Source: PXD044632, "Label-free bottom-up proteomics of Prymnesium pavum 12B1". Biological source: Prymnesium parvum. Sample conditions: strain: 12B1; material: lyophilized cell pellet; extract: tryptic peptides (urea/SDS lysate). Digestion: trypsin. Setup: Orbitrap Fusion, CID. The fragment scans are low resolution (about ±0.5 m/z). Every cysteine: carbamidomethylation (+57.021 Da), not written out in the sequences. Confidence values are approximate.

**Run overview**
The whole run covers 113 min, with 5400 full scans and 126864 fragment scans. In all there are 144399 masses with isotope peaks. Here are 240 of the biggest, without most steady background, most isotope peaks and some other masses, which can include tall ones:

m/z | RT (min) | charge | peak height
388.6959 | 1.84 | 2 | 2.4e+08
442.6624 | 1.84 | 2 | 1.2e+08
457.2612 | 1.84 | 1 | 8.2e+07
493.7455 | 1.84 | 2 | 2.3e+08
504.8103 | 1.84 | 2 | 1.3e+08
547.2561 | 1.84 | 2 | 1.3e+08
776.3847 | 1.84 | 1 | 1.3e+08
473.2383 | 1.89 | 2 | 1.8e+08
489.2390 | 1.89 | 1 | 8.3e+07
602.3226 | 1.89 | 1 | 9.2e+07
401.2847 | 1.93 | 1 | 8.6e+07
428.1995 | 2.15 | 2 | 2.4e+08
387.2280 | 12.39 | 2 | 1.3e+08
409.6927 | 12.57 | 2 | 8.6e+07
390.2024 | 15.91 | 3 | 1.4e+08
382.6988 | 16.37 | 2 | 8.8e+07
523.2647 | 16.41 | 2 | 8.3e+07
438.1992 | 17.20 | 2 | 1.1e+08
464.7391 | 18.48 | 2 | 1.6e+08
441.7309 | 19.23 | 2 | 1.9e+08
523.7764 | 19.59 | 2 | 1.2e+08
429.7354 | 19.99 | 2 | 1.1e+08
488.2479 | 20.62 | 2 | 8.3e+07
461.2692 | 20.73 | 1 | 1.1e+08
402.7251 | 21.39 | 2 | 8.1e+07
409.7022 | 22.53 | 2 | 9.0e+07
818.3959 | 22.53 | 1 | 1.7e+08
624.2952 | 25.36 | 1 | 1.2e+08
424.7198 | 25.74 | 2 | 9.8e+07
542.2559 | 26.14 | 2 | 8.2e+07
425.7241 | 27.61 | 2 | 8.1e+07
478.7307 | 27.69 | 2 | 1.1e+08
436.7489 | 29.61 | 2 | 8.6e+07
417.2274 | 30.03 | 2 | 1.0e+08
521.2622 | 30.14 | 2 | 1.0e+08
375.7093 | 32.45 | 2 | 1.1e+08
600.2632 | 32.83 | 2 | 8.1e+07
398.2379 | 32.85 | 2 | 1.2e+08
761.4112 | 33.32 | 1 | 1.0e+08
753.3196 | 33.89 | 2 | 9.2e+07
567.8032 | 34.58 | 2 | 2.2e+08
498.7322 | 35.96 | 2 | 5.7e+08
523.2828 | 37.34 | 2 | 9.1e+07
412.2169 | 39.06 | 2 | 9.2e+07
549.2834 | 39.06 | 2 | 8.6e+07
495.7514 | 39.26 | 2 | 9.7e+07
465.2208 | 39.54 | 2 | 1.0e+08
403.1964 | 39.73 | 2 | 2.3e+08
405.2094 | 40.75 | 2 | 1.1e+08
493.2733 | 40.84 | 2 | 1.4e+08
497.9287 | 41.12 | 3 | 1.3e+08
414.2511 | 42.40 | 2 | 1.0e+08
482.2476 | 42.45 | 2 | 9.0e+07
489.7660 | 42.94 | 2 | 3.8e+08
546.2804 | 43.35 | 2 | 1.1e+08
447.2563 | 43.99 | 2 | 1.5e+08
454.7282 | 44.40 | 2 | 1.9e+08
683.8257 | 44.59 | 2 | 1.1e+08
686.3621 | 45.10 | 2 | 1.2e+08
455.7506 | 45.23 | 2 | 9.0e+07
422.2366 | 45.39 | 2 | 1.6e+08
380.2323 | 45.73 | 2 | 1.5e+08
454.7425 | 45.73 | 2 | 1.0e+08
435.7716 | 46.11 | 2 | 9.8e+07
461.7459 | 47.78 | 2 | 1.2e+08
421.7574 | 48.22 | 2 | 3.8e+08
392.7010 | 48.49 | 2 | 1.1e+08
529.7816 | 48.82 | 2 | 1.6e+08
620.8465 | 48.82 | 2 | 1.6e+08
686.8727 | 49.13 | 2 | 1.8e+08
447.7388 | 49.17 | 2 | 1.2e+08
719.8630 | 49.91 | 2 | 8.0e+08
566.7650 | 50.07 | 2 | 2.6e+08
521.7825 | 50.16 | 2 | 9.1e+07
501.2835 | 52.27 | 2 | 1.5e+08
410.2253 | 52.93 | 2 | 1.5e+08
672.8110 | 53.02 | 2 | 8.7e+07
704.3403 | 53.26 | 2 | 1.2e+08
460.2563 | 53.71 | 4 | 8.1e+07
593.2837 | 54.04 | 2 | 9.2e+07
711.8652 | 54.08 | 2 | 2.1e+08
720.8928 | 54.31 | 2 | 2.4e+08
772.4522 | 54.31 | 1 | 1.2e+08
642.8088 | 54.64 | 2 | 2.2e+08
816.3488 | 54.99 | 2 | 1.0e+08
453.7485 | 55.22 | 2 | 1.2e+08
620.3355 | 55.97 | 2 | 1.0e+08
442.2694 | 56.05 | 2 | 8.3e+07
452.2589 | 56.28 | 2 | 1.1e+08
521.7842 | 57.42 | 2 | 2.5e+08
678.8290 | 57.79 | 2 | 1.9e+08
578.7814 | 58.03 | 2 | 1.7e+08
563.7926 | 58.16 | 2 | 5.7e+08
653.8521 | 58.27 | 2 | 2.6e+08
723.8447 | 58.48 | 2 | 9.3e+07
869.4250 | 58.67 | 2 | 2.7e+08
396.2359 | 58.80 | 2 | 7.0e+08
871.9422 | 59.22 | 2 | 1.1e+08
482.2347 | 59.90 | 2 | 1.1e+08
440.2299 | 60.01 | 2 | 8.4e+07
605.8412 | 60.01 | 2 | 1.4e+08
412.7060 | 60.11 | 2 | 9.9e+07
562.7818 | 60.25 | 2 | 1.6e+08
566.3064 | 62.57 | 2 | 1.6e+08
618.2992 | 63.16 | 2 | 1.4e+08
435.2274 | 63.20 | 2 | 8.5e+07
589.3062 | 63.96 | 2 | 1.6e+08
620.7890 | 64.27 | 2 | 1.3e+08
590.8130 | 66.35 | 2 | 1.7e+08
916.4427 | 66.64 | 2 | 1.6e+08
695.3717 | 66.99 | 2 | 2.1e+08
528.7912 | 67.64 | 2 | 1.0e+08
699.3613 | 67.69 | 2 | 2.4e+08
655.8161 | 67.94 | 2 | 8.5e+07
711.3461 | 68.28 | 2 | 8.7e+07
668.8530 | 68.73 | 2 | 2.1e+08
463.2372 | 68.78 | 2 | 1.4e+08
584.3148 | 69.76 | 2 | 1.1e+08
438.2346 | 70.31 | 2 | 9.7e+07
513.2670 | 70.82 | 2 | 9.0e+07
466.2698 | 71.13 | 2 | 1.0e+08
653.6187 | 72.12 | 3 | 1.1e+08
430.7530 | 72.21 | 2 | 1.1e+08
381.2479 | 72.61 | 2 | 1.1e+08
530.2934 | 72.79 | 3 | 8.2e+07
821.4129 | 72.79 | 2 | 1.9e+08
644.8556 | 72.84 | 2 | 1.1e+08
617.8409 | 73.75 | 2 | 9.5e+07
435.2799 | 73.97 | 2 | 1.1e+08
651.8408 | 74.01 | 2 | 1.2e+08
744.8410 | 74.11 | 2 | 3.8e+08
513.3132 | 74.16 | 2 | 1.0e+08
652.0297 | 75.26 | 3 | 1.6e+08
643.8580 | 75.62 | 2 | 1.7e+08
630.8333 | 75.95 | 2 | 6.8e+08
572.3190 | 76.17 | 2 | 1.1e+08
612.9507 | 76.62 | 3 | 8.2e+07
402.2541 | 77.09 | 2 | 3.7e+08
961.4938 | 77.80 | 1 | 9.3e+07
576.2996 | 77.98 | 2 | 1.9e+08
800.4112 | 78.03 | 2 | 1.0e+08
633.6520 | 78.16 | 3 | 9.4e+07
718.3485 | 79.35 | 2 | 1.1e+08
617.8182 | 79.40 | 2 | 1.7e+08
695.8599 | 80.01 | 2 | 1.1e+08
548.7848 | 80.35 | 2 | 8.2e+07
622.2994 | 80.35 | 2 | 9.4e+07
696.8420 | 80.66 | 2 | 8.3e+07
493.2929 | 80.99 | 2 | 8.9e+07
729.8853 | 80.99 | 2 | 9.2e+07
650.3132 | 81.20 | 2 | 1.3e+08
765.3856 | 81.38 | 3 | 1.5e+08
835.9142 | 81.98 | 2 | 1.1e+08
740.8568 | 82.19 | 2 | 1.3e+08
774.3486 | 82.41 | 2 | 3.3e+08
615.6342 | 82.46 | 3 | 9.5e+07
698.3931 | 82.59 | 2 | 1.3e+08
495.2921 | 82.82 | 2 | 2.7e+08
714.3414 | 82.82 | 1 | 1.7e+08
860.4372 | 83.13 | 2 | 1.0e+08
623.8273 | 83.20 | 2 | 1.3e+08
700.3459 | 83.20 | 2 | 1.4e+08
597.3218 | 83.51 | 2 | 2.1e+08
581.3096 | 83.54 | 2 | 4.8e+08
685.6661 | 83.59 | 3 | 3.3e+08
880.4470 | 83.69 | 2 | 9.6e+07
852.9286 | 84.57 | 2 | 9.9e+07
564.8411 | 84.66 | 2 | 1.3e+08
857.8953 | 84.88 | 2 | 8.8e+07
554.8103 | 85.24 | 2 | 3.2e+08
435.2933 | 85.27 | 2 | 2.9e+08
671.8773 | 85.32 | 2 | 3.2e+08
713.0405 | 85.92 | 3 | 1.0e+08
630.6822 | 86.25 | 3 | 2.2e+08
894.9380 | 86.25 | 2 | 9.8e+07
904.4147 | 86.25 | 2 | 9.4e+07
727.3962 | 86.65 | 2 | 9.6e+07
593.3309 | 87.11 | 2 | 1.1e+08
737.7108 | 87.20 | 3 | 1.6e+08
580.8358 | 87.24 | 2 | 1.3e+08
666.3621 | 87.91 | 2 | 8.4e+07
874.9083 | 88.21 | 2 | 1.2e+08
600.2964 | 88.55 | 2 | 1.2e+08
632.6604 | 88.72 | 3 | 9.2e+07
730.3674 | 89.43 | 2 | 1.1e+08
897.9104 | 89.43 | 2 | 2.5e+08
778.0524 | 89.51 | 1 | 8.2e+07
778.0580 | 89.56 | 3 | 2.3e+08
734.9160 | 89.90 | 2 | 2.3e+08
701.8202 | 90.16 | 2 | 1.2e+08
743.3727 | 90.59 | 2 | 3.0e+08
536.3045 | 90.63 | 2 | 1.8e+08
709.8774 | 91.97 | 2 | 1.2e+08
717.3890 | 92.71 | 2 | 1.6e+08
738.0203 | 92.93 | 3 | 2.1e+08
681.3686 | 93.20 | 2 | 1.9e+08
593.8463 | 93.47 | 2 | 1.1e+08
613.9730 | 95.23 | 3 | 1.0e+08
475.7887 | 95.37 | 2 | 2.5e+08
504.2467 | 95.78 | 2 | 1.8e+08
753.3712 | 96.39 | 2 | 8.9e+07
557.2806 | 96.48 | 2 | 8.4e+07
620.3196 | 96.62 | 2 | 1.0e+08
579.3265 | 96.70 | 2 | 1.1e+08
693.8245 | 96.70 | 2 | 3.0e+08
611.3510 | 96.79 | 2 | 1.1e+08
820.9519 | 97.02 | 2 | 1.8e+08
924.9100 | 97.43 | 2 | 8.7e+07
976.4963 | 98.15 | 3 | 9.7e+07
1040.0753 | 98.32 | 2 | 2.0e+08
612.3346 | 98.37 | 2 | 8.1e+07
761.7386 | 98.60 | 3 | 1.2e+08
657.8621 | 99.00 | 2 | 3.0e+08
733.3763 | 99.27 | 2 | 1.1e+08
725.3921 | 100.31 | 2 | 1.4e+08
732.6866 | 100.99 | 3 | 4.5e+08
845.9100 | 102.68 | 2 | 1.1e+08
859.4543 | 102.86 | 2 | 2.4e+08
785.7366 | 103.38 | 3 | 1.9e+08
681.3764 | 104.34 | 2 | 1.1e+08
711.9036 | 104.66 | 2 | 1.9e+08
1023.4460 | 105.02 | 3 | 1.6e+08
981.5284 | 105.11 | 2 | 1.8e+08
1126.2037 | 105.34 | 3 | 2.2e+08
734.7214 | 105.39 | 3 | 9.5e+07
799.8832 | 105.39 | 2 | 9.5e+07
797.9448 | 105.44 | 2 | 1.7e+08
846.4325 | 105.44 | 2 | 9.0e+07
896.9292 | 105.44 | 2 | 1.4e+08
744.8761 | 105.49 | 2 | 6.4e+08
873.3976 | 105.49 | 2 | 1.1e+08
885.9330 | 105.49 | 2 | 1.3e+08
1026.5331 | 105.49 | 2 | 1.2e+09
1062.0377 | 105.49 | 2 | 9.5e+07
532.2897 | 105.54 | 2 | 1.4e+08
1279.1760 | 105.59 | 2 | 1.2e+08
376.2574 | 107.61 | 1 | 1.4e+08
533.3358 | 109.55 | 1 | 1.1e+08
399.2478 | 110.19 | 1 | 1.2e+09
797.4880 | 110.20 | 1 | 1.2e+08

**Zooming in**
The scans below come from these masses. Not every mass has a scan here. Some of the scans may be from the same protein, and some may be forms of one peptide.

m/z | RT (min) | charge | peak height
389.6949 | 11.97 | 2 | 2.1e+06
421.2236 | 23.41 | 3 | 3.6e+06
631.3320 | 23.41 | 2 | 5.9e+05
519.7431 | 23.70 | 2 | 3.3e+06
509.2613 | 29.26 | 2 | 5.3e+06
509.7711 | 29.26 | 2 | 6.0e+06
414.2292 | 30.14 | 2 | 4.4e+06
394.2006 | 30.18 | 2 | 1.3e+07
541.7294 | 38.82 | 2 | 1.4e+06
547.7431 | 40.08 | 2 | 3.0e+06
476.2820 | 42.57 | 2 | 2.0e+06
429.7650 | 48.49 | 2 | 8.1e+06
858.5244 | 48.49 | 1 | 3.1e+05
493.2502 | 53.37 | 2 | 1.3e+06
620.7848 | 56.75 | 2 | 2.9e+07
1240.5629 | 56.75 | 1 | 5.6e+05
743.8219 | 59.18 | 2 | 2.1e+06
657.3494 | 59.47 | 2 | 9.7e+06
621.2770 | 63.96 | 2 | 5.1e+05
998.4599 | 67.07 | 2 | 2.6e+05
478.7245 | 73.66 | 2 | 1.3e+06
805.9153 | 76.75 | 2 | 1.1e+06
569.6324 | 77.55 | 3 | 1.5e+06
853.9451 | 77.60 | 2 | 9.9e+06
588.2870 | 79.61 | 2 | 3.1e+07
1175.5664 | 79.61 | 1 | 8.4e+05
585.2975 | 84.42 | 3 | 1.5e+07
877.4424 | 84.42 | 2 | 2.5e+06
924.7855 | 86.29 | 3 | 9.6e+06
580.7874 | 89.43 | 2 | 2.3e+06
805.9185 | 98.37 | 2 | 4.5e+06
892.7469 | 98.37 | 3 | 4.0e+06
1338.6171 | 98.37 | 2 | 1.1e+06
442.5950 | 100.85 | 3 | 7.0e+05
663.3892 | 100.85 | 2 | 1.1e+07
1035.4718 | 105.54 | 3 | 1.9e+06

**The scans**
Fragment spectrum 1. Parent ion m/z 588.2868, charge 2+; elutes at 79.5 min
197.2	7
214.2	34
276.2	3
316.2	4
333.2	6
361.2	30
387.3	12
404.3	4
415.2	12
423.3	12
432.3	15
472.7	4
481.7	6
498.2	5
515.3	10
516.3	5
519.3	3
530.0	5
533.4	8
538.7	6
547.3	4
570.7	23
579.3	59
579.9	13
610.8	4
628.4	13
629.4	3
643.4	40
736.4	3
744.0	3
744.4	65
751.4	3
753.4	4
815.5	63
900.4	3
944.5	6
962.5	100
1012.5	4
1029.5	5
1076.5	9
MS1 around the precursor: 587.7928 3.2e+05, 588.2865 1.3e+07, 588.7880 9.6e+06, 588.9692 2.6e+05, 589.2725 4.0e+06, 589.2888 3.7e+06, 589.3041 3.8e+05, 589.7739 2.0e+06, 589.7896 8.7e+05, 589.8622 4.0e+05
Identified fragments:
ion	m/z
b2-NH3	197.2
b2	214.2
y2	276.2
a3	333.2
b3	361.2
a4	404.3
b4-NH3	415.2
y3	423.3
b4	432.3
y8++	481.7
b5-H2O	515.3
b5	533.4
y9++	538.7
parent-H2O++	579.3
y5	643.4
b7-NH3	736.4
y6	744.4
b7	753.4
y7	815.5
b8	900.4
y8-H2O	944.5
y8	962.5
b9-NH3	1012.5
b9	1029.5
y9	1076.5
Interpretation: VNFATGYFEK
Estimated confidence: near certain, 99%
Not ruled out: none

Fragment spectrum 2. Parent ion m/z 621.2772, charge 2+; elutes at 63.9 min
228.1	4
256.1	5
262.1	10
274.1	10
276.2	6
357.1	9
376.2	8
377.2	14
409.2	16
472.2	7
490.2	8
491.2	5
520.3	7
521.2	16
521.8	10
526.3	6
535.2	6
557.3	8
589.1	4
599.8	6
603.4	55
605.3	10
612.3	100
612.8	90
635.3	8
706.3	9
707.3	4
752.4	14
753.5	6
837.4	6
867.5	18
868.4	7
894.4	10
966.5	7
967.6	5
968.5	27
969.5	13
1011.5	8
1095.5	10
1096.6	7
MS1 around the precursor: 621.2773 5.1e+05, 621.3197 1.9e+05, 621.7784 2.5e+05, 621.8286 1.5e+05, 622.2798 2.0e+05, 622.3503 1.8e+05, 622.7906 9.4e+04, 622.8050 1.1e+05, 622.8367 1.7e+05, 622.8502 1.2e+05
Identified fragments:
ion	m/z
b3-H2O	256.1
b3	274.1
y2	276.2
b4-H2O	357.1
y3	377.2
b5-H2O	472.2
b5 or y4	490.2
y9-H2O++	526.3
y9++	535.2
y5	605.3
parent-H2O++	612.3
y6	752.4
y6 isotope	753.5
a8	837.4
y7	867.5
y7 isotope	868.4
b9	966.5
b9 isotope	967.6
y8	968.5
y8 isotope	969.5
b10	1095.5
b10 isotope	1096.6
Interpretation: N(+0.98)GTTDFDLTEK
Estimated confidence: near certain, 98%
Not ruled out: none

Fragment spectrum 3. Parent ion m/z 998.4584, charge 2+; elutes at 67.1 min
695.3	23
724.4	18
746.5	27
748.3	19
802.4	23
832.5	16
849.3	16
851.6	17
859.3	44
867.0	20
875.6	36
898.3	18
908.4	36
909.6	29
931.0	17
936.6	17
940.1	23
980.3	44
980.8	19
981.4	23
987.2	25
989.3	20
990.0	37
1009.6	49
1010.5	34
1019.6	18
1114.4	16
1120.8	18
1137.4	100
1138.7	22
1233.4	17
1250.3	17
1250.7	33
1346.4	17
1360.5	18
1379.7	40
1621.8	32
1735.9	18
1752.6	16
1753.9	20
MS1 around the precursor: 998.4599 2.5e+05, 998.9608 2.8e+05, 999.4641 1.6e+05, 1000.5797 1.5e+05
Identified fragments:
ion	m/z
b6	746.5
y6	748.3
y13-H2O++	802.4
b7	859.3
y14++	875.6
y7	908.4
parent-H2O++	989.3
y8	1009.6
y8 isotope	1010.5
y9	1137.4
y10	1250.7
b11-NH3	1360.5
y11	1379.7
y13	1621.8
b14-NH3	1735.9
b14	1752.6
Interpretation: FVQNQELQTCEFNNPK
Estimated confidence: near certain, 99%
Not ruled out: none

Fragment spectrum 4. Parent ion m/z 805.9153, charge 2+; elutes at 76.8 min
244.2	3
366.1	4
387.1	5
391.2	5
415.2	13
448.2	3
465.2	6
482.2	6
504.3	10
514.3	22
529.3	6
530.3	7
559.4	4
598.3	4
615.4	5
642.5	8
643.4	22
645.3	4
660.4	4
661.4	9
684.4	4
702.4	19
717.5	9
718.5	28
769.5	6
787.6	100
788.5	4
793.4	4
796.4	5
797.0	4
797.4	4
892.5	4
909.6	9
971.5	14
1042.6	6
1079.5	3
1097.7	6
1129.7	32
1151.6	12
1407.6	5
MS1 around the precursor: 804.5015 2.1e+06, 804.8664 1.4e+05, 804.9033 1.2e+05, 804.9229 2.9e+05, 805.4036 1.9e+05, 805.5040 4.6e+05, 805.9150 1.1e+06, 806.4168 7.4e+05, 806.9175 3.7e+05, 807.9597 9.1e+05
Identified fragments:
ion	m/z
b4-NH3	366.1
b5-NH3	465.2
b5	482.2
y5	514.3
y6	645.3
y7-H2O	684.4
y7	702.4
b9-NH3	793.4
parent-H2O++	797.0
b10-NH3	892.5
b10	909.6
y10	971.5
y11	1042.6
b12-H2O	1079.5
b12	1097.7
y12	1129.7
b15	1407.6
Interpretation: PGNNVSAGLVGMPNVGK
Estimated confidence: very likely, 90%
Not ruled out: none

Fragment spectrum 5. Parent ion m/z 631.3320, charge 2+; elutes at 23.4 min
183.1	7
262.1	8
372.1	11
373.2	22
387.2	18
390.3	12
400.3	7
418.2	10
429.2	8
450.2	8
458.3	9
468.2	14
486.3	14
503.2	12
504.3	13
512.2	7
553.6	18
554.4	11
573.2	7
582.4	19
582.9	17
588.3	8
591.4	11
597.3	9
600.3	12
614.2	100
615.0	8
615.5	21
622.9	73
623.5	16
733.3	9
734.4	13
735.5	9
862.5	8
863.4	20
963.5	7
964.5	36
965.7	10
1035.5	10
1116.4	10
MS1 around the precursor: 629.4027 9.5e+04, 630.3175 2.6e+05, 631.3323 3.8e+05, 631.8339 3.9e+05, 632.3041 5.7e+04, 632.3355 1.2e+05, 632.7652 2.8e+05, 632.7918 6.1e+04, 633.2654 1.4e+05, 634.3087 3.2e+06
Identified fragments:
ion	m/z
y2	262.1
a5 or y3-H2O	372.1
y3-NH3	373.2
y3	390.3
b5	400.3
y4-NH3	486.3
y4	503.2
b6-NH3	512.2
y10++	553.6
y6	733.3
y7	862.5
y8	963.5
Interpretation: VGAATETELKDK
Estimated confidence: near certain, 99%
Not ruled out: none

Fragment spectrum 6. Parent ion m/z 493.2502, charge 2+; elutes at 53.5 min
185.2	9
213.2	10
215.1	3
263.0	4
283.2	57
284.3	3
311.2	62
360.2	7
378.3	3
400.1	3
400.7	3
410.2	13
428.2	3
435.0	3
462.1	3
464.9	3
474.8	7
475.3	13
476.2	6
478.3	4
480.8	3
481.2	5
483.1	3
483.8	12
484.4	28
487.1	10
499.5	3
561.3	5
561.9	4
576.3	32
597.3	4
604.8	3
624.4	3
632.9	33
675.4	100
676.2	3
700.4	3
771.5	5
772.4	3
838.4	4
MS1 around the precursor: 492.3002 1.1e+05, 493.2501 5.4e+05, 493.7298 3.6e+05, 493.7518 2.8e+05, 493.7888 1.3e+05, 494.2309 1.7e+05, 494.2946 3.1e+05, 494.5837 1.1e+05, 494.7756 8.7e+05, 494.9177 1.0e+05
Identified fragments:
ion	m/z
a2	283.2
b2	311.2
y4	360.2
b3	410.2
y5	475.3
parent-H2O++	484.4
y6	576.3
y7	675.4
y7 isotope	676.2
y8	838.4
Interpretation: FYVTDGGVK
Estimated confidence: near certain, 99%
Not ruled out: none

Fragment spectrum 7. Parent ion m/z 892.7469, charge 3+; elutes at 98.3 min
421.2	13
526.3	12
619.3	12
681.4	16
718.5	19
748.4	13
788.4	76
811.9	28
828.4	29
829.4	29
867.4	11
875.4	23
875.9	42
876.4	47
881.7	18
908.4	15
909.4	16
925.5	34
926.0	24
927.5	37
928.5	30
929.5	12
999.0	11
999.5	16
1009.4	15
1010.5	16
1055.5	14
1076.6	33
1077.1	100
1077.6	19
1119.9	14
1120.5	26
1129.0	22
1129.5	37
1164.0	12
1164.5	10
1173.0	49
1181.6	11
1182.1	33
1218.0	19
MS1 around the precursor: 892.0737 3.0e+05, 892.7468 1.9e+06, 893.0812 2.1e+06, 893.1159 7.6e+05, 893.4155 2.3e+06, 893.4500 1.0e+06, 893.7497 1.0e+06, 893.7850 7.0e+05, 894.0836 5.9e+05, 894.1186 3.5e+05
Against scan 3, this peptide measures about 680.32 Da heavier. Recurring here: scan 3's y6, y7, y8 and y14++.
Identified fragments:
ion	m/z
b4	421.2
y5	619.3
b6	681.4
y6	748.4
b7	828.4
y14++	875.4
y7	908.4
b8-H2O	909.4
b8	927.5
y8	1009.4
b9	1055.5
y18++	1129.0
Interpretation: GYISPYFVQNQELQTCEFNNPK
Estimated confidence: very likely, 90%
Not ruled out: none

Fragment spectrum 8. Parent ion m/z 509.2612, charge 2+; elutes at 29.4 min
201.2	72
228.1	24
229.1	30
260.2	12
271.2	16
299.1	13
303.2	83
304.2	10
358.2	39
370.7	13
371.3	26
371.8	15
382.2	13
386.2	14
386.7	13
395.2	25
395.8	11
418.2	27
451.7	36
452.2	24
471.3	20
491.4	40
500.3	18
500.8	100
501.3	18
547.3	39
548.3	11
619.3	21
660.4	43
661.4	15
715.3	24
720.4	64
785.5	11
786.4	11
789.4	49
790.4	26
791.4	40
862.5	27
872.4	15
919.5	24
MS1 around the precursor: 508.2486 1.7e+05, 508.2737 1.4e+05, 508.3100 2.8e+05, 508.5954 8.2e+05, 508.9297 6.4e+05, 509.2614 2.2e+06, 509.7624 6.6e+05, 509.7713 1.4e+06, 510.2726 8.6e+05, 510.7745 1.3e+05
Identified fragments:
ion	m/z
a2	201.2
b2	229.1
y2	303.2
b3	358.2
y6++	395.2
y3	418.2
y7++	451.7
b4	471.3
parent-H2O++	500.3
y4	547.3
y4 isotope	548.3
y5	660.4
y5 isotope	661.4
b6	715.3
y6	789.4
y6 isotope	790.4
Interpretation: DIELEDRK
Estimated confidence: near certain, 99%
Not ruled out: none

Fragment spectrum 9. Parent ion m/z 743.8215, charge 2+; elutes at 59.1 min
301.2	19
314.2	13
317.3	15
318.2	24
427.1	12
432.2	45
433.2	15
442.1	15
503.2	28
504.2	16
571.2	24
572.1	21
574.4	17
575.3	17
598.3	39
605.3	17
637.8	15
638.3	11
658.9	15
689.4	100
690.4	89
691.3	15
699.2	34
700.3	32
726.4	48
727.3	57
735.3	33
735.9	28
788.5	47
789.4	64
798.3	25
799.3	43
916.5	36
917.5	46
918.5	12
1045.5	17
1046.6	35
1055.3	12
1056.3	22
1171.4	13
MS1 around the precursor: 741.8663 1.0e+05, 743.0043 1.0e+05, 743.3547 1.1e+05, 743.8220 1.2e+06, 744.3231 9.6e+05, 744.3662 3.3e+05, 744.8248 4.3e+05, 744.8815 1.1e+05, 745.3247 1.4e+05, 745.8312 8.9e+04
Identified fragments:
ion	m/z
y3	317.3
y4	432.2
y4 isotope	433.2
b3	442.1
y5	503.2
b4	571.2
y6	574.4
y11++	605.3
y7	689.4
b5	699.2
parent-H2O++	735.3
y8	788.5
b6	798.3
y9	916.5
y10	1045.5
b9	1055.3
Interpretation: YDYEQVDAADAAR
Estimated confidence: near certain, 99%
Not ruled out: none

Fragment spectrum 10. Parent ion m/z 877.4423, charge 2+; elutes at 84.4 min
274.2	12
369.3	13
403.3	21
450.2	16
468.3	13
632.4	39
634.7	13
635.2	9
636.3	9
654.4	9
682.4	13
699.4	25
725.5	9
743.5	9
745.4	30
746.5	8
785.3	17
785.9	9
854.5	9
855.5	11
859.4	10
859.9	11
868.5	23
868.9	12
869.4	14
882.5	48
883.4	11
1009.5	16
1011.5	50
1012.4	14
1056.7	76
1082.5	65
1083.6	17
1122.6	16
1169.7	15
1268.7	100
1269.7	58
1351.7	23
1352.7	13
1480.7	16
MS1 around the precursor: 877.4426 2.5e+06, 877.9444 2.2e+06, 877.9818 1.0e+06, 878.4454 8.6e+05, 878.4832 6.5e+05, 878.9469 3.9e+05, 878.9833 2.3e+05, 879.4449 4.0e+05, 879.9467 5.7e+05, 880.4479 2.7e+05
Identified fragments:
ion	m/z
y2	274.2
b4-H2O	369.3
y3	403.3
b5-H2O	468.3
y5	632.4
y10++	634.7
b6-H2O	654.4
b7-H2O	725.5
b7	743.5
y6	745.4
y6 isotope	746.5
y13++	785.3
b8-H2O	854.5
parent-H2O++	868.5
y7	882.5
y7 isotope	883.4
b9	1009.5
y8	1011.5
y8 isotope	1012.4
y9	1082.5
y9 isotope	1083.6
b10	1122.6
y10	1268.7
y10 isotope	1269.7
b12	1351.7
b12 isotope	1352.7
b13	1480.7
Interpretation: ALTTVWAEHLNDEVR
Estimated confidence: near certain, 99%
Not ruled out: none

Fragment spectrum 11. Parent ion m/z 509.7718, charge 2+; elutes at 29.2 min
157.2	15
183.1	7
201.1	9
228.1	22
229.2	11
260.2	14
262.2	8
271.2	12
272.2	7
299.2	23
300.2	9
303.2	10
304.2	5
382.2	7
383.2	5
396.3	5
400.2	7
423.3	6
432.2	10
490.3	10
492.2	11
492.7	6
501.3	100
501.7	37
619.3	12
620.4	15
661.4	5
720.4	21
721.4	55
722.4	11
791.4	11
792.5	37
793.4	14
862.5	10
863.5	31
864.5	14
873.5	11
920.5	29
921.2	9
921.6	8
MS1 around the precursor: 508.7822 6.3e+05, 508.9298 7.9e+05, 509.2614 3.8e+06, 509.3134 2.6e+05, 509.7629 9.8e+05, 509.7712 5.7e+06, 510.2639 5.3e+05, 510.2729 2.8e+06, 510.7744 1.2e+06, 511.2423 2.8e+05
Relative to scan 5, this peptide measures about 243.12 Da lighter. The peaks in common include that scan's b5. Moved by the same mass: that scan's y4 to 260.2 (y2 here), y6 to 490.3 (y4 here), y7 to 619.3 (y5 here), y8 to 720.4 (y6 here).
Identified fragments:
ion	m/z
b2	157.2
b3	228.1
y2	260.2
a4	271.2
b4	299.2
b5-H2O	382.2
y7++	396.3
b5	400.2
y4	490.3
parent-NH3++	501.7
y5	619.3
y6	720.4
y7	791.4
y8	862.5
Interpretation: VGAATETELK
Estimated confidence: near certain, 99%
Not ruled out: none

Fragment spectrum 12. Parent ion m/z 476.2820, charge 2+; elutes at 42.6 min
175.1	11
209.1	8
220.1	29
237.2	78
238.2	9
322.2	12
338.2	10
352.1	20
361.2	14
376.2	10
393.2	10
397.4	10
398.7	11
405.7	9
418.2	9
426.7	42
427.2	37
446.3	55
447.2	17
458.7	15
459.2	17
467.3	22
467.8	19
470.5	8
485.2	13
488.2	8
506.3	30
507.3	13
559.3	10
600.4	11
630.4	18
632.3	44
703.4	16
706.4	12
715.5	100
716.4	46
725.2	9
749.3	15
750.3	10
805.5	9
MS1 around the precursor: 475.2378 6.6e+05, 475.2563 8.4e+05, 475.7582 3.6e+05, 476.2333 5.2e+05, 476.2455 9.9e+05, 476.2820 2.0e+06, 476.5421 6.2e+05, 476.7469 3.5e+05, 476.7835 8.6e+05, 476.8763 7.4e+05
Identified fragments:
ion	m/z
a2	209.1
b2	237.2
b3	352.1
y8++	426.7
parent-H2O++	467.3
y6	600.4
b7	706.4
y7	715.5
y7 isotope	716.4
b8	805.5
Interpretation: VHDIAGLVK
Estimated confidence: very likely, 95%
Not ruled out: none

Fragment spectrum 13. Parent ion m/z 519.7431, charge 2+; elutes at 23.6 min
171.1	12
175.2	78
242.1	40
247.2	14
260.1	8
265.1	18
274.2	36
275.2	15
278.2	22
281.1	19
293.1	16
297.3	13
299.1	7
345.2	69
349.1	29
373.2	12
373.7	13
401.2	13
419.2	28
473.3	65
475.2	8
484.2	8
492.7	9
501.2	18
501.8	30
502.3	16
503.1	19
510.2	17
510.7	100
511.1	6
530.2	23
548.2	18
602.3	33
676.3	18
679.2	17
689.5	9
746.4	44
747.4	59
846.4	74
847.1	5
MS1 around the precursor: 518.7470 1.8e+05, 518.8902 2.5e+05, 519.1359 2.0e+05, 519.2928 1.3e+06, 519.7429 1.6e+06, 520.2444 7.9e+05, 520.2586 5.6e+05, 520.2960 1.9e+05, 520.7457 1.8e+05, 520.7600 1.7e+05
Identified fragments:
ion	m/z
y1	175.2
a2	265.1
y2	274.2
b2	293.1
y3	345.2
y7++	373.7
b4-H2O	419.2
y4	473.3
parent-H2O++	510.7
b5-H2O	548.2
y5	602.3
b6-H2O	676.3
y6	689.5
y7	746.4
b7-H2O	747.4
b8-H2O	846.4
Interpretation: EYGSEQAVR
Estimated confidence: near certain, 99%
Not ruled out: none

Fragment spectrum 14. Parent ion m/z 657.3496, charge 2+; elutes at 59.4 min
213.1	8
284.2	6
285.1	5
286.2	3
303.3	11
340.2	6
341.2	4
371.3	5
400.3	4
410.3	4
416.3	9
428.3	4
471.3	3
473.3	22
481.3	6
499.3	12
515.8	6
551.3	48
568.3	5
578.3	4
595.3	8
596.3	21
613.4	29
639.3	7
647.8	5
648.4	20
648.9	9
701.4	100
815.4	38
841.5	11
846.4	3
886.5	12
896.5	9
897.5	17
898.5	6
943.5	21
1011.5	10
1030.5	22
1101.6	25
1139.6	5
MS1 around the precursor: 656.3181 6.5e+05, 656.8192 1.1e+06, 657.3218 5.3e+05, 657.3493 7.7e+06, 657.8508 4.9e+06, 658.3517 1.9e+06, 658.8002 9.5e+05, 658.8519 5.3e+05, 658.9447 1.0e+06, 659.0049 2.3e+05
Identified fragments:
ion	m/z
b2	213.1
b3	284.2
y2	303.3
b4	371.3
a5	400.3
b5-H2O	410.3
y3	416.3
b5	428.3
a6	471.3
y4	473.3
b6-H2O	481.3
b6	499.3
y10++	515.8
y11++	551.3
b7-H2O	595.3
b7-NH3	596.3
b7	613.4
parent-H2O++	648.4
y6	701.4
y7	815.4
b9	841.5
y8	886.5
b10	898.5
y9	943.5
b11	1011.5
y10	1030.5
y11	1101.6
b12	1139.6
Interpretation: LVASGANPMGLQR
Estimated confidence: near certain, 99%
Not ruled out: none

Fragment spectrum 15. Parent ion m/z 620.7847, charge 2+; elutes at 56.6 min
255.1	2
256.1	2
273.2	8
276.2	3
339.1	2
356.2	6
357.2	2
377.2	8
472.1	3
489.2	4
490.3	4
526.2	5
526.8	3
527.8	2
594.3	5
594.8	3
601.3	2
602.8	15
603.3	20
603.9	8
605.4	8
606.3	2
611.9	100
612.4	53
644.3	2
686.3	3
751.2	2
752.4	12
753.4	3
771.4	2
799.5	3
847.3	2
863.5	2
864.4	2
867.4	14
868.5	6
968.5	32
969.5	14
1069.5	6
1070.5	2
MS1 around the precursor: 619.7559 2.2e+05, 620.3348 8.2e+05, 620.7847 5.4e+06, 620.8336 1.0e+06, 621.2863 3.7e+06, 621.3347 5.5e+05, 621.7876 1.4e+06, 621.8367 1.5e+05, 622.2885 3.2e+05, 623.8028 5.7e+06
Against scan 2, this peptide measures about 0.98 Da lighter. Recurring here: scan 2's y2, y3, y5, y6, y7 and y8.
Identified fragments:
ion	m/z
b3-H2O	255.1
b3	273.2
y2	276.2
b4-H2O	356.2
y3	377.2
b5-NH3	472.1
b5	489.2
y4	490.3
y9-H2O++	526.2
y5	605.4
y5 isotope	606.3
parent-H2O++	611.9
b7	751.2
y6	752.4
y6 isotope	753.4
b8	864.4
y7	867.4
y7 isotope	868.5
y8	968.5
y8 isotope	969.5
y9	1069.5
y9 isotope	1070.5
Interpretation: NGTTDFDLTEK
Estimated confidence: near certain, 99%
Not ruled out: none

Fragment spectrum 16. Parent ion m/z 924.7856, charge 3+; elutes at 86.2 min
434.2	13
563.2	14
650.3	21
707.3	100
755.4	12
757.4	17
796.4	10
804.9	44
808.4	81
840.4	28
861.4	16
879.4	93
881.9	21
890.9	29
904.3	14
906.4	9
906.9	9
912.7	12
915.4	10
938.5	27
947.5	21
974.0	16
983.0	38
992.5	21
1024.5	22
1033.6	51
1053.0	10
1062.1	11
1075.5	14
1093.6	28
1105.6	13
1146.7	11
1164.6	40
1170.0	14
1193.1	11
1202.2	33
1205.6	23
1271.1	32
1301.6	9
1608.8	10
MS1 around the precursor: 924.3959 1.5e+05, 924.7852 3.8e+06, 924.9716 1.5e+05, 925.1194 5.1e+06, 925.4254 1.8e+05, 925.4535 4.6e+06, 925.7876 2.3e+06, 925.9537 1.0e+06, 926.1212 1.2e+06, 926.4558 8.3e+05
Identified fragments:
ion	m/z
y4	434.2
y5	563.2
y6	650.3
y7	707.3
b14++	755.4
b15++	804.9
y8	808.4
b16++	840.4
y9-H2O	861.4
y9	879.4
b17-H2O++	881.9
b17++	890.9
b18-H2O++	938.5
b18++	947.5
b19-H2O++	974.0
b19++	983.0
y10	992.5
b20-H2O++	1024.5
b20++	1033.6
b21-H2O++	1053.0
b21++	1062.1
y11-H2O	1075.5
y11	1093.6
b22++	1105.6
y12-H2O	1146.7
y12	1164.6
b23++	1170.0
y23-H2O++	1193.1
y23++	1202.2
b24++	1205.6
b25++	1271.1
y25++	1301.6
b15	1608.8
Interpretation: AVAQPVSDDRDIQNVATIATGSEAMGR
Estimated confidence: near certain, 99%
Not ruled out: none

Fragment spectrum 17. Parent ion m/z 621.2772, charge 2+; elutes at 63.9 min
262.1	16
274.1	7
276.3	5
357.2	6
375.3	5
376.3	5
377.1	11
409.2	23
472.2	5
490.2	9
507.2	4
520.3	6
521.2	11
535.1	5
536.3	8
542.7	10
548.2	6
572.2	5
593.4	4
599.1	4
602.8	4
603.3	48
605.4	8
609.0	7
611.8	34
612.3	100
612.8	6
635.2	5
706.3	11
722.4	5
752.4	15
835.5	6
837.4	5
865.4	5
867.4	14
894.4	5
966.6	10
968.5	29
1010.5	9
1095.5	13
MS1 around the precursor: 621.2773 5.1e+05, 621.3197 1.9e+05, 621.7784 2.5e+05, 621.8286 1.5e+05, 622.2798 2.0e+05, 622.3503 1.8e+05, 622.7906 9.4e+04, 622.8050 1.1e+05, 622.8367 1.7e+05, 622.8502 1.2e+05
The same precursor as scan 2 and at about the same time. Shared peaks include scan 2's b3, b9, b10, y2, y5, y6, y7 and y8.
Identified fragments:
ion	m/z
b3	274.1
y2	276.3
b4-H2O	357.2
b4	375.3
y3 or y6++	377.1
b5-H2O	472.2
b5	490.2
y5	605.4
parent-H2O++	612.3
y6	752.4
a8	837.4
b8	865.4
y7	867.4
b9	966.6
y8	968.5
b10	1095.5
Interpretation: N(+0.98)GTTDFDLTEK
Estimated confidence: near certain, 98%
Not ruled out: none

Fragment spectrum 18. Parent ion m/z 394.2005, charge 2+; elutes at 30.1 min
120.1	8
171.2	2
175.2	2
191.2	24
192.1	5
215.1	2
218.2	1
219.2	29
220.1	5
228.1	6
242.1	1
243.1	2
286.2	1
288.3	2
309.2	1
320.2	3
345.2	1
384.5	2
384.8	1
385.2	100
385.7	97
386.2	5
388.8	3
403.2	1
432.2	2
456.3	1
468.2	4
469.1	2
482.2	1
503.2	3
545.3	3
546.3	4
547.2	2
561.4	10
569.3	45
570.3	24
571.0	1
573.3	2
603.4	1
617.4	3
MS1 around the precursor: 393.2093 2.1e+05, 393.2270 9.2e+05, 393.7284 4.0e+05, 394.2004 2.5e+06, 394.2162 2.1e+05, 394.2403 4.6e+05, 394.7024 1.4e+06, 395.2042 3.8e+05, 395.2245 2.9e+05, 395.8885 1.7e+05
Identified fragments:
ion	m/z
immonium F	120.1
a2	191.2
b2	219.2
b3	320.2
parent-H2O++	385.2
y4	468.2
y5	569.3
b5	570.3
Interpretation: AFTSYAK
Estimated confidence: likely, 70%
Not ruled out: none

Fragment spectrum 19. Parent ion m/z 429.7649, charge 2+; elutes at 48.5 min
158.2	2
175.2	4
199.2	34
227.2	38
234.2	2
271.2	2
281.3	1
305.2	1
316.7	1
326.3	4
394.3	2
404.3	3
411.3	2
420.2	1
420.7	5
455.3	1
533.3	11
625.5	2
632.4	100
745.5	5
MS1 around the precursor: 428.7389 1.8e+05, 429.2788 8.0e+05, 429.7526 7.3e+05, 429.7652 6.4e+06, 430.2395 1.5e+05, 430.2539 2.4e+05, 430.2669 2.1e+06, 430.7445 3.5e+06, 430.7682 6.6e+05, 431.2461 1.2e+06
Identified fragments:
ion	m/z
a2	199.2
b2	227.2
y2	234.2
y3	305.2
b3	326.3
y4	404.3
parent-H2O++	420.7
b4	455.3
y5	533.3
b6	625.5
y6	632.4
y7	745.5
Interpretation: LLVEVASK
Estimated confidence: near certain, 99%
Not ruled out: none

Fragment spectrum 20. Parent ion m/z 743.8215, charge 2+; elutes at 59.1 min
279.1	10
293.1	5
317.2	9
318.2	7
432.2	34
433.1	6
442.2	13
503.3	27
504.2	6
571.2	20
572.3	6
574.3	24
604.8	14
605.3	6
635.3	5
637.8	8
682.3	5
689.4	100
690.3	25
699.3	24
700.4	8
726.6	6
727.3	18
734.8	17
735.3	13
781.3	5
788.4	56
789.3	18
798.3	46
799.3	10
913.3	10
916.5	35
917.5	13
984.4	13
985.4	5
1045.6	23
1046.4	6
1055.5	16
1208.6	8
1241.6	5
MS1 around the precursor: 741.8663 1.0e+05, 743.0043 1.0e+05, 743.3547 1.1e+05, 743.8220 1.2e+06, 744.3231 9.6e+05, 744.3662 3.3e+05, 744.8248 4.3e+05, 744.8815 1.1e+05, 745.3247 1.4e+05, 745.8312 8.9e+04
The same precursor as scan 9 and at about the same time. Recurring here: that scan's y4, y5, y6, y7, y8, y9, y10 and y11++.
Identified fragments:
ion	m/z
b2	279.1
y3	317.2
y4	432.2
y4 isotope	433.1
b3	442.2
y5	503.3
y5 isotope	504.2
b4	571.2
b4 isotope	572.3
y6	574.3
y11++	604.8
b5-NH3	682.3
y7	689.4
y7 isotope	690.3
b5	699.3
b5 isotope	700.4
parent-H2O++	734.8
b6-NH3	781.3
y8	788.4
y8 isotope	789.3
b6	798.3
b6 isotope	799.3
b7	913.3
y9	916.5
y9 isotope	917.5
b8	984.4
b8 isotope	985.4
y10	1045.6
y10 isotope	1046.4
b9	1055.5
y11	1208.6
b11	1241.6
Interpretation: YDYEQVDAADAAR
Estimated confidence: near certain, 99%
Not ruled out: none

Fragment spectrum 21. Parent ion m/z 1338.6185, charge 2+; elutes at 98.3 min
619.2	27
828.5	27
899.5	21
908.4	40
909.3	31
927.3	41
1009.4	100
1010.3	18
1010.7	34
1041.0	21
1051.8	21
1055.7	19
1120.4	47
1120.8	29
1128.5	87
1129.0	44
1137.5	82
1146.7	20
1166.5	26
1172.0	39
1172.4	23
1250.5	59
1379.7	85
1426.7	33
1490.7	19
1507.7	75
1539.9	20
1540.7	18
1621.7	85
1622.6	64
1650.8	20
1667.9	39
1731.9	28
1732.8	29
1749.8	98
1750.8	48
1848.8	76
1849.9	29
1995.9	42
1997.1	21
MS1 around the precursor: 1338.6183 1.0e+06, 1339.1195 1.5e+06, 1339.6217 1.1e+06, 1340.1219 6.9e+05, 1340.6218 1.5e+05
Same neutral mass as scan 7, in a different charge state and at about the same time. Recurring here: scan 7's b7, b8, b9, y5, y7, y8 and y18++.
Identified fragments:
ion	m/z
y5	619.2
b7	828.5
a8	899.5
y7	908.4
b8	927.3
y8	1009.4
y8 isotope	1010.3
b9	1055.7
y18++	1128.5
y9	1137.5
y19++	1172.0
y10	1250.5
y11	1379.7
b12	1426.7
y12-NH3	1490.7
y12	1507.7
b13	1539.9
y13	1621.7
y13 isotope	1622.6
b14-NH3	1650.8
b14	1667.9
y14-H2O	1731.9
y14-H2O isotope	1732.8
y14	1749.8
y14 isotope	1750.8
y15	1848.8
y15 isotope	1849.9
y16	1995.9
y16 isotope	1997.1
Interpretation: GYISPYFVQNQELQTCEFNNPK
Estimated confidence: near certain, 99%
Not ruled out: none

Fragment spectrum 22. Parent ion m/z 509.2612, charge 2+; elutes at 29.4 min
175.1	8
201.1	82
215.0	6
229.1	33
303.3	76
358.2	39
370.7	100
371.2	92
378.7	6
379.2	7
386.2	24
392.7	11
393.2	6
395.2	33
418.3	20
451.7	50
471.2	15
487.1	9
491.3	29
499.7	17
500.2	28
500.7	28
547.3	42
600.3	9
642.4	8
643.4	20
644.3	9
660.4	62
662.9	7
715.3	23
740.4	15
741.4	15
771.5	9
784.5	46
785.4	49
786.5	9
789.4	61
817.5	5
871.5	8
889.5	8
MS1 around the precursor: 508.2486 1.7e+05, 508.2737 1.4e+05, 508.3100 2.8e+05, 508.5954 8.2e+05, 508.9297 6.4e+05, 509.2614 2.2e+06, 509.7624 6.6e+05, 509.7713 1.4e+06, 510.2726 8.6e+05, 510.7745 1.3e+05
The same precursor as scan 8 and at about the same time. Recurring here: that scan's b6, y2, y3, y4, y5, y6, y6++ and y7++.
Identified fragments:
ion	m/z
a2	201.1
b2	229.1
y2	303.3
b3	358.2
y6-H2O++	386.2
y6++	395.2
y3	418.3
y7++	451.7
b4	471.2
parent-H2O++	500.2
y4	547.3
b5	600.3
y5-H2O	642.4
y5-NH3	643.4
y5-NH3 isotope	644.3
y5	660.4
b6	715.3
y6	789.4
b7	871.5
Interpretation: DIELEDRK
Estimated confidence: near certain, 99%
Not ruled out: none

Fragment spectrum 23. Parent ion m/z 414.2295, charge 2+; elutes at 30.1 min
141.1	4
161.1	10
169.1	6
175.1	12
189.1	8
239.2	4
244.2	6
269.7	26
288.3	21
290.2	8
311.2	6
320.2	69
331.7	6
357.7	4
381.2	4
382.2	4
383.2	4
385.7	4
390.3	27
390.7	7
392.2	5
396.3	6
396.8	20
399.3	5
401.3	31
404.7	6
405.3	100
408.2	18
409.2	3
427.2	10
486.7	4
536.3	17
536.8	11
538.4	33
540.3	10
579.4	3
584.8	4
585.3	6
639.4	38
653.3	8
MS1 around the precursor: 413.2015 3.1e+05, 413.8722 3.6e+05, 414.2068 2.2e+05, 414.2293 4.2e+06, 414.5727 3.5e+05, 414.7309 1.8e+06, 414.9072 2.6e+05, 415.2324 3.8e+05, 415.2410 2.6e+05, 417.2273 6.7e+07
Identified fragments:
ion	m/z
a2	161.1
y1	175.1
b2	189.1
y4++	269.7
y2	288.3
b3	290.2
y5++	320.2
y3-H2O	383.2
y3	401.3
parent-H2O++	405.3
b4	427.2
y4	538.4
b5	540.3
y5	639.4
b6	653.3
Interpretation: GMTHILR
Estimated confidence: near certain, 99%
Not ruled out: none

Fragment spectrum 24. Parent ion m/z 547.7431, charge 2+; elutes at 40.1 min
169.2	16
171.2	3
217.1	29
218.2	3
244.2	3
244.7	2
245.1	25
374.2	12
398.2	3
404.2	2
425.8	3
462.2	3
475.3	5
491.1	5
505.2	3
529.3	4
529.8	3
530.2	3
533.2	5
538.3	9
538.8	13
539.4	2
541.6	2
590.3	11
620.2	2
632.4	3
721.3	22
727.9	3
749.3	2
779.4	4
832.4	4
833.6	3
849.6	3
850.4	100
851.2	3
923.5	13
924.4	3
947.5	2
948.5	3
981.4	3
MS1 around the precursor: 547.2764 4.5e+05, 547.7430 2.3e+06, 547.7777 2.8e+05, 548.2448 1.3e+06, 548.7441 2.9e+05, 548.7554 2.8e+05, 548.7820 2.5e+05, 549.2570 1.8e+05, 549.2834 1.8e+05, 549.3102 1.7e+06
Identified fragments:
ion	m/z
a2	217.1
b2	245.1
b3	374.2
y7++	425.8
y4	475.3
b4	505.2
parent-H2O++	538.8
y5	590.3
b5	620.2
y6	721.3
b6	749.3
y7-H2O	832.4
y7	850.4
y7 isotope	851.2
b8	948.5
y8	981.4
Interpretation: LMEMDEQAK
Estimated confidence: near certain, 99%
Not ruled out: none

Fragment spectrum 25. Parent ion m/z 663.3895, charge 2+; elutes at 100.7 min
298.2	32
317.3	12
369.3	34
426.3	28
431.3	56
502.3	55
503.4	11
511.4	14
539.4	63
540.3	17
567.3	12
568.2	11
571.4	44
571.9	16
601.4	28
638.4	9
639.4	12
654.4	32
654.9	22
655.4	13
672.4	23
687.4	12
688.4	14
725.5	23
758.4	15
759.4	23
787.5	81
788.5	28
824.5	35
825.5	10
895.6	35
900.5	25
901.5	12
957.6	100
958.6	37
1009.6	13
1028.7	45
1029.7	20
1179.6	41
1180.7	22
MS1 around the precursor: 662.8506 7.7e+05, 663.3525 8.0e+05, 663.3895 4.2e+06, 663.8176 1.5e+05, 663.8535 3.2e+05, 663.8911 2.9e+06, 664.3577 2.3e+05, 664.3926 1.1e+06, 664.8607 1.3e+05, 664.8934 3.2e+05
Identified fragments:
ion	m/z
b3	298.2
y3	317.3
b4	369.3
b5	426.3
y4	431.3
y5	502.3
y5 isotope	503.4
a6	511.4
b6	539.4
b6 isotope	540.3
y12++	571.4
y6	601.4
y7	672.4
b8	725.5
y8	787.5
y8 isotope	788.5
b9	824.5
b9 isotope	825.5
b10	895.6
y9	900.5
y9 isotope	901.5
y10	957.6
y10 isotope	958.6
b11	1009.6
y11	1028.7
y11 isotope	1029.7
b13	1179.6
b13 isotope	1180.7
Interpretation: ALLAGIDAVANAVK
Estimated confidence: near certain, 99%
Not ruled out: none

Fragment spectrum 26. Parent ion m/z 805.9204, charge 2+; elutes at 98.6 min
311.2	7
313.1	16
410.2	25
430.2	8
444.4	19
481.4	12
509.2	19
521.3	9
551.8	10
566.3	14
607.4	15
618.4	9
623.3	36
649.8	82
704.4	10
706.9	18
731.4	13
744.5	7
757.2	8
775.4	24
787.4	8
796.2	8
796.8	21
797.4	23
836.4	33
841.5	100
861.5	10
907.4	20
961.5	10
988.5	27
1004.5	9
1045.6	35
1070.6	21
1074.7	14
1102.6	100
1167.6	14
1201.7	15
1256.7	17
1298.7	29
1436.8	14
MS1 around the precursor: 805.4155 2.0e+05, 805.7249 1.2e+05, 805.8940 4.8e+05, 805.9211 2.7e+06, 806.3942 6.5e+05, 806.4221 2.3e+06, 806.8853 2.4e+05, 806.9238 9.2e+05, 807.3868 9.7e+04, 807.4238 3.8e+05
Identified fragments:
ion	m/z
b3	313.1
b4	410.2
y4	444.4
a5	481.4
b5	509.2
y10++	551.8
b6	566.3
y5	607.4
b7	623.3
y12++	649.8
y13++	706.9
y6	744.5
parent-H2O++	796.8
y7	841.5
y8	988.5
b10	1004.5
y9	1045.6
y10	1102.6
b11	1167.6
y11	1201.7
y12	1298.7
b14	1436.8
Interpretation: (+27.99)-GINPVGGFPHYGLVR
Estimated confidence: very likely, 90%
Not ruled out: none

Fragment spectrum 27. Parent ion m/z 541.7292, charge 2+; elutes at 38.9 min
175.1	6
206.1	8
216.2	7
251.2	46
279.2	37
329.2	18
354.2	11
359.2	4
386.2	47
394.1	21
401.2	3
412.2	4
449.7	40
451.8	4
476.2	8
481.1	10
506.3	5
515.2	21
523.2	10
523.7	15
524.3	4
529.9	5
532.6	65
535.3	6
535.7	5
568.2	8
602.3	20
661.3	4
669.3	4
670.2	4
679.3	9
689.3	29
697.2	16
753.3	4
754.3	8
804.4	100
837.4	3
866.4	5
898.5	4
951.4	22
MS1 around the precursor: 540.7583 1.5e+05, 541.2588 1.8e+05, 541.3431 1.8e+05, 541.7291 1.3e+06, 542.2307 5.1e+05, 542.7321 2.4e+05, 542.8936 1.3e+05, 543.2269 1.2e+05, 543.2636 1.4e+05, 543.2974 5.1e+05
Identified fragments:
ion	m/z
y1	175.1
a2	251.2
b2	279.2
y3	329.2
y4	386.2
b3	394.1
y9++	476.2
b4	481.1
y5	515.2
parent-H2O++	532.6
b5	568.2
y6	602.3
a6	669.3
b6-H2O	679.3
y7	689.3
b6	697.2
b7	754.3
y8	804.4
y9	951.4
Interpretation: MFDSSEGPGR
Estimated confidence: near certain, 99%
Not ruled out: none

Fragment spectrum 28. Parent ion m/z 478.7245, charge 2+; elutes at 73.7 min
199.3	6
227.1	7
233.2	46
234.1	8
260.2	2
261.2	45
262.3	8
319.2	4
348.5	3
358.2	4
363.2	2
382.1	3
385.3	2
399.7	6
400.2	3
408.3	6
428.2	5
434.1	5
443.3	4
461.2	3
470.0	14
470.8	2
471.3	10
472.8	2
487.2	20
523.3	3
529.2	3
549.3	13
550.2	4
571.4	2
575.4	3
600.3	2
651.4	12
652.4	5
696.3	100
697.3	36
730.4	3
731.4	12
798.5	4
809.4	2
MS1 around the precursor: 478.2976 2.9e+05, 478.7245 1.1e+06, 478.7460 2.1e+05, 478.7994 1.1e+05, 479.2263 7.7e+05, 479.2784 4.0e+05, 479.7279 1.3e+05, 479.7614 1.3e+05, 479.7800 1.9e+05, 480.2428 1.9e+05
Identified fragments:
ion	m/z
a2	233.2
b2	261.2
y3	319.2
b3	408.3
y4	434.1
parent-H2O++	470.0
b4	523.3
y5	549.3
y5 isotope	550.2
y6	696.3
y6 isotope	697.3
y7	809.4
Interpretation: FLFDDGSR
Estimated confidence: near certain, 99%
Not ruled out: none

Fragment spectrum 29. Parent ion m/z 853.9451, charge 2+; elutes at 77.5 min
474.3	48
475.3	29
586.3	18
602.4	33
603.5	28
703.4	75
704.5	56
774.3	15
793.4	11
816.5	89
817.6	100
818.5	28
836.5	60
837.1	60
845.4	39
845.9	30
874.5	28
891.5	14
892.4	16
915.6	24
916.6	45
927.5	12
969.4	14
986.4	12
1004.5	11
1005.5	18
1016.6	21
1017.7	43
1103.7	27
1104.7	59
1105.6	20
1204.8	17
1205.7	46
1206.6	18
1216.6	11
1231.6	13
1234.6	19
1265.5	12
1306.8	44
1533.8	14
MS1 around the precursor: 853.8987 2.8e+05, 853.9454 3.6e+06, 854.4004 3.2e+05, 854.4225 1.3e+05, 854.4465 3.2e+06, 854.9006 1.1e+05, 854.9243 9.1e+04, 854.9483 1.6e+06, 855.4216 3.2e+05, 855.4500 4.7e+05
Identified fragments:
ion	m/z
y4	474.3
b7-H2O	586.3
y5	602.4
y6	703.4
b9-H2O	774.3
y7	816.5
parent-H2O++	845.4
b10	891.5
y8	915.6
b11-H2O	986.4
b11	1004.5
y9	1016.6
y10	1103.7
y11	1204.8
b13-NH3	1216.6
Interpretation: AGDGTTTSTVLTQSLVR
Estimated confidence: near certain, 99%
Not ruled out: none

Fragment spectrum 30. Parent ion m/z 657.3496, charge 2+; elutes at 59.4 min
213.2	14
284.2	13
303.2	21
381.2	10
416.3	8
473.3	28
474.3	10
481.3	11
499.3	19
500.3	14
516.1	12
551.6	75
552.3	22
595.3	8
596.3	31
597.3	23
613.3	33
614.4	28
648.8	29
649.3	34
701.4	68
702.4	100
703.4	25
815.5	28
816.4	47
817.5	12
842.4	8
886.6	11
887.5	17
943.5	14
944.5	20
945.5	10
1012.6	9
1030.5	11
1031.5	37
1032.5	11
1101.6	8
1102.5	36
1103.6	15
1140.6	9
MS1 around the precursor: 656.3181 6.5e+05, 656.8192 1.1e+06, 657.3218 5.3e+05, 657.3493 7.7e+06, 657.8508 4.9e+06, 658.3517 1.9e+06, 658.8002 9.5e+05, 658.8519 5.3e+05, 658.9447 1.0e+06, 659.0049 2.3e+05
The same precursor as scan 14 and at about the same time. Shared peaks include that scan's y4, y6, y7, y8, y9, y10, y11 and y11++.
Identified fragments:
ion	m/z
b2	213.2
b3	284.2
y2	303.2
y3	416.3
y4	473.3
y4 isotope	474.3
b6-H2O	481.3
b6	499.3
y11++	551.6
b7-H2O	595.3
b7-NH3	596.3
b7	613.3
y6	701.4
y7	815.5
y8	886.6
y9	943.5
y10-H2O	1012.6
y10	1030.5
y11	1101.6
Interpretation: LVASGANPMGLQR
Estimated confidence: near certain, 99%
Not ruled out: none

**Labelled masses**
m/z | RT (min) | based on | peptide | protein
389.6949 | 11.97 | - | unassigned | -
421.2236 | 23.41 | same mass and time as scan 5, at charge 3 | VGAATETELKDK | Uncharacterized protein (A0AB34JUF9)
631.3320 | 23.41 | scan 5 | VGAATETELKDK | Uncharacterized protein (A0AB34JUF9)
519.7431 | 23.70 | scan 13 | EYGSEQAVR | Obg-like ATPase 1 (A0AB34IKV2)
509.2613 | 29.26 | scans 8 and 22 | DIELEDRK | Uncharacterized protein (A0AB34JUF9)
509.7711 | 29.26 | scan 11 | VGAATETELK | Uncharacterized protein (A0AB34JUF9)
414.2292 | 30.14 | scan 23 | GMTHILR | 60S ribosomal protein L3 (A0AB34JLI9)
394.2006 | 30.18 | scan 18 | AFTSYAK (uncertain) | 60S ribosomal protein L3 (A0AB34JLI9), if the peptide is right
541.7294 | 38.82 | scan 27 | MFDSSEGPGR | peptidylprolyl isomerase (A0AB34IHN5)
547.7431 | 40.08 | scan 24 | LMEMDEQAK | Obg-like ATPase 1 (A0AB34IKV2)
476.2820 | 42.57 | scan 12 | VHDIAGLVK | Obg-like ATPase 1 (A0AB34IKV2)
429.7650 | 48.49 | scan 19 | LLVEVASK | Uncharacterized protein (A0AB34JUF9)
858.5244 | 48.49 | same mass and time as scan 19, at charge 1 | LLVEVASK | Uncharacterized protein (A0AB34JUF9)
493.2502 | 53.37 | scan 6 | FYVTDGGVK | peptidylprolyl isomerase (A0AB34IHN5)
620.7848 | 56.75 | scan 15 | NGTTDFDLTEK | 60S ribosomal protein L3 (A0AB34JLI9)
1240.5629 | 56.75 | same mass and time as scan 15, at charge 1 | NGTTDFDLTEK | 60S ribosomal protein L3 (A0AB34JLI9)
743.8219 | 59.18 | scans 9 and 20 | YDYEQVDAADAAR | phosphoglucomutase (alpha-D-glucose-1,6-bisphosphate-dependent) (A0AB34JVD1)
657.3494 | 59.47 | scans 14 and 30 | LVASGANPMGLQR | Uncharacterized protein (A0AB34JUF9)
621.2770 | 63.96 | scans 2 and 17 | N(+0.98)GTTDFDLTEK | 60S ribosomal protein L3 (A0AB34JLI9)
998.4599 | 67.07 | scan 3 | FVQNQELQTCEFNNPK | Uncharacterized protein (A0AB34JUF9)
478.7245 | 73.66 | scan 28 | FLFDDGSR | phosphoglucomutase (alpha-D-glucose-1,6-bisphosphate-dependent) (A0AB34JVD1)
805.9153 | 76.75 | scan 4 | PGNNVSAGLVGMPNVGK | Obg-like ATPase 1 (A0AB34IKV2)
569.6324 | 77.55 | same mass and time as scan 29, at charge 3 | AGDGTTTSTVLTQSLVR | Uncharacterized protein (A0AB34JUF9)
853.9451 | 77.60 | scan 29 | AGDGTTTSTVLTQSLVR | Uncharacterized protein (A0AB34JUF9)
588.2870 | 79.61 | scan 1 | VNFATGYFEK | 60S ribosomal protein L3 (A0AB34JLI9)
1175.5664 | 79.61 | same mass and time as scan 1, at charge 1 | VNFATGYFEK | 60S ribosomal protein L3 (A0AB34JLI9)
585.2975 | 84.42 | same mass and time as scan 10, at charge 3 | ALTTVWAEHLNDEVR | 60S ribosomal protein L3 (A0AB34JLI9)
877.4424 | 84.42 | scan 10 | ALTTVWAEHLNDEVR | 60S ribosomal protein L3 (A0AB34JLI9)
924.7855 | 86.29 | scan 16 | AVAQPVSDDRDIQNVATIATGSEAMGR | Uncharacterized protein (A0AB34JUF9)
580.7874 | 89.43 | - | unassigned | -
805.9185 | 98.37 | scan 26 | (+27.99)-GINPVGGFPHYGLVR | 60S ribosomal protein L3 (A0AB34JLI9)
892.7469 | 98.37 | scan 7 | GYISPYFVQNQELQTCEFNNPK | Uncharacterized protein (A0AB34JUF9)
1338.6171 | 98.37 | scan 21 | GYISPYFVQNQELQTCEFNNPK | Uncharacterized protein (A0AB34JUF9)
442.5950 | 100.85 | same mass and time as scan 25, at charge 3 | ALLAGIDAVANAVK | Uncharacterized protein (A0AB34JUF9)
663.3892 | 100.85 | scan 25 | ALLAGIDAVANAVK | Uncharacterized protein (A0AB34JUF9)
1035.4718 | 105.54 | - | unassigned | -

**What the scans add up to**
- Scans 1, 2, 10, 15, 17, 23 and 26: 5 peptides of 60S ribosomal protein L3 (AB1Y20_021174, A0AB34JLI9). These scans cover residues 52-58, 101-115, 192-201 and 293-318 of its 389 residues. Scan 18 may belong here too.
- Scans 3, 5, 7, 8, 11, 14, 16, 19, 21, 22, 25, 29 and 30: 10 peptides of Uncharacterized protein (AB1Y20_020727, A0AB34JUF9). These scans cover residues 40-53, 84-91, 98-105, 110-126, 131-143, 158-184, 222-243 and 405-416 of its 592 residues.
- Scans 4, 12, 13 and 24: 4 peptides of Obg-like ATPase 1 (AB1Y20_012637, A0AB34IKV2). These scans cover residues 18-34, 89-97, 273-281 and 357-365 of its 397 residues.
- Scans 6 and 27: 2 peptides of peptidylprolyl isomerase (AB1Y20_013863, A0AB34IHN5). These scans cover residues 54-62 and 99-108 of its 185 residues.
- Scans 9, 20 and 28: 2 peptides of phosphoglucomutase (alpha-D-glucose-1,6-bisphosphate-dependent) (AB1Y20_019771, A0AB34JVD1). These scans cover residues 547-559 and 614-621 of its 686 residues.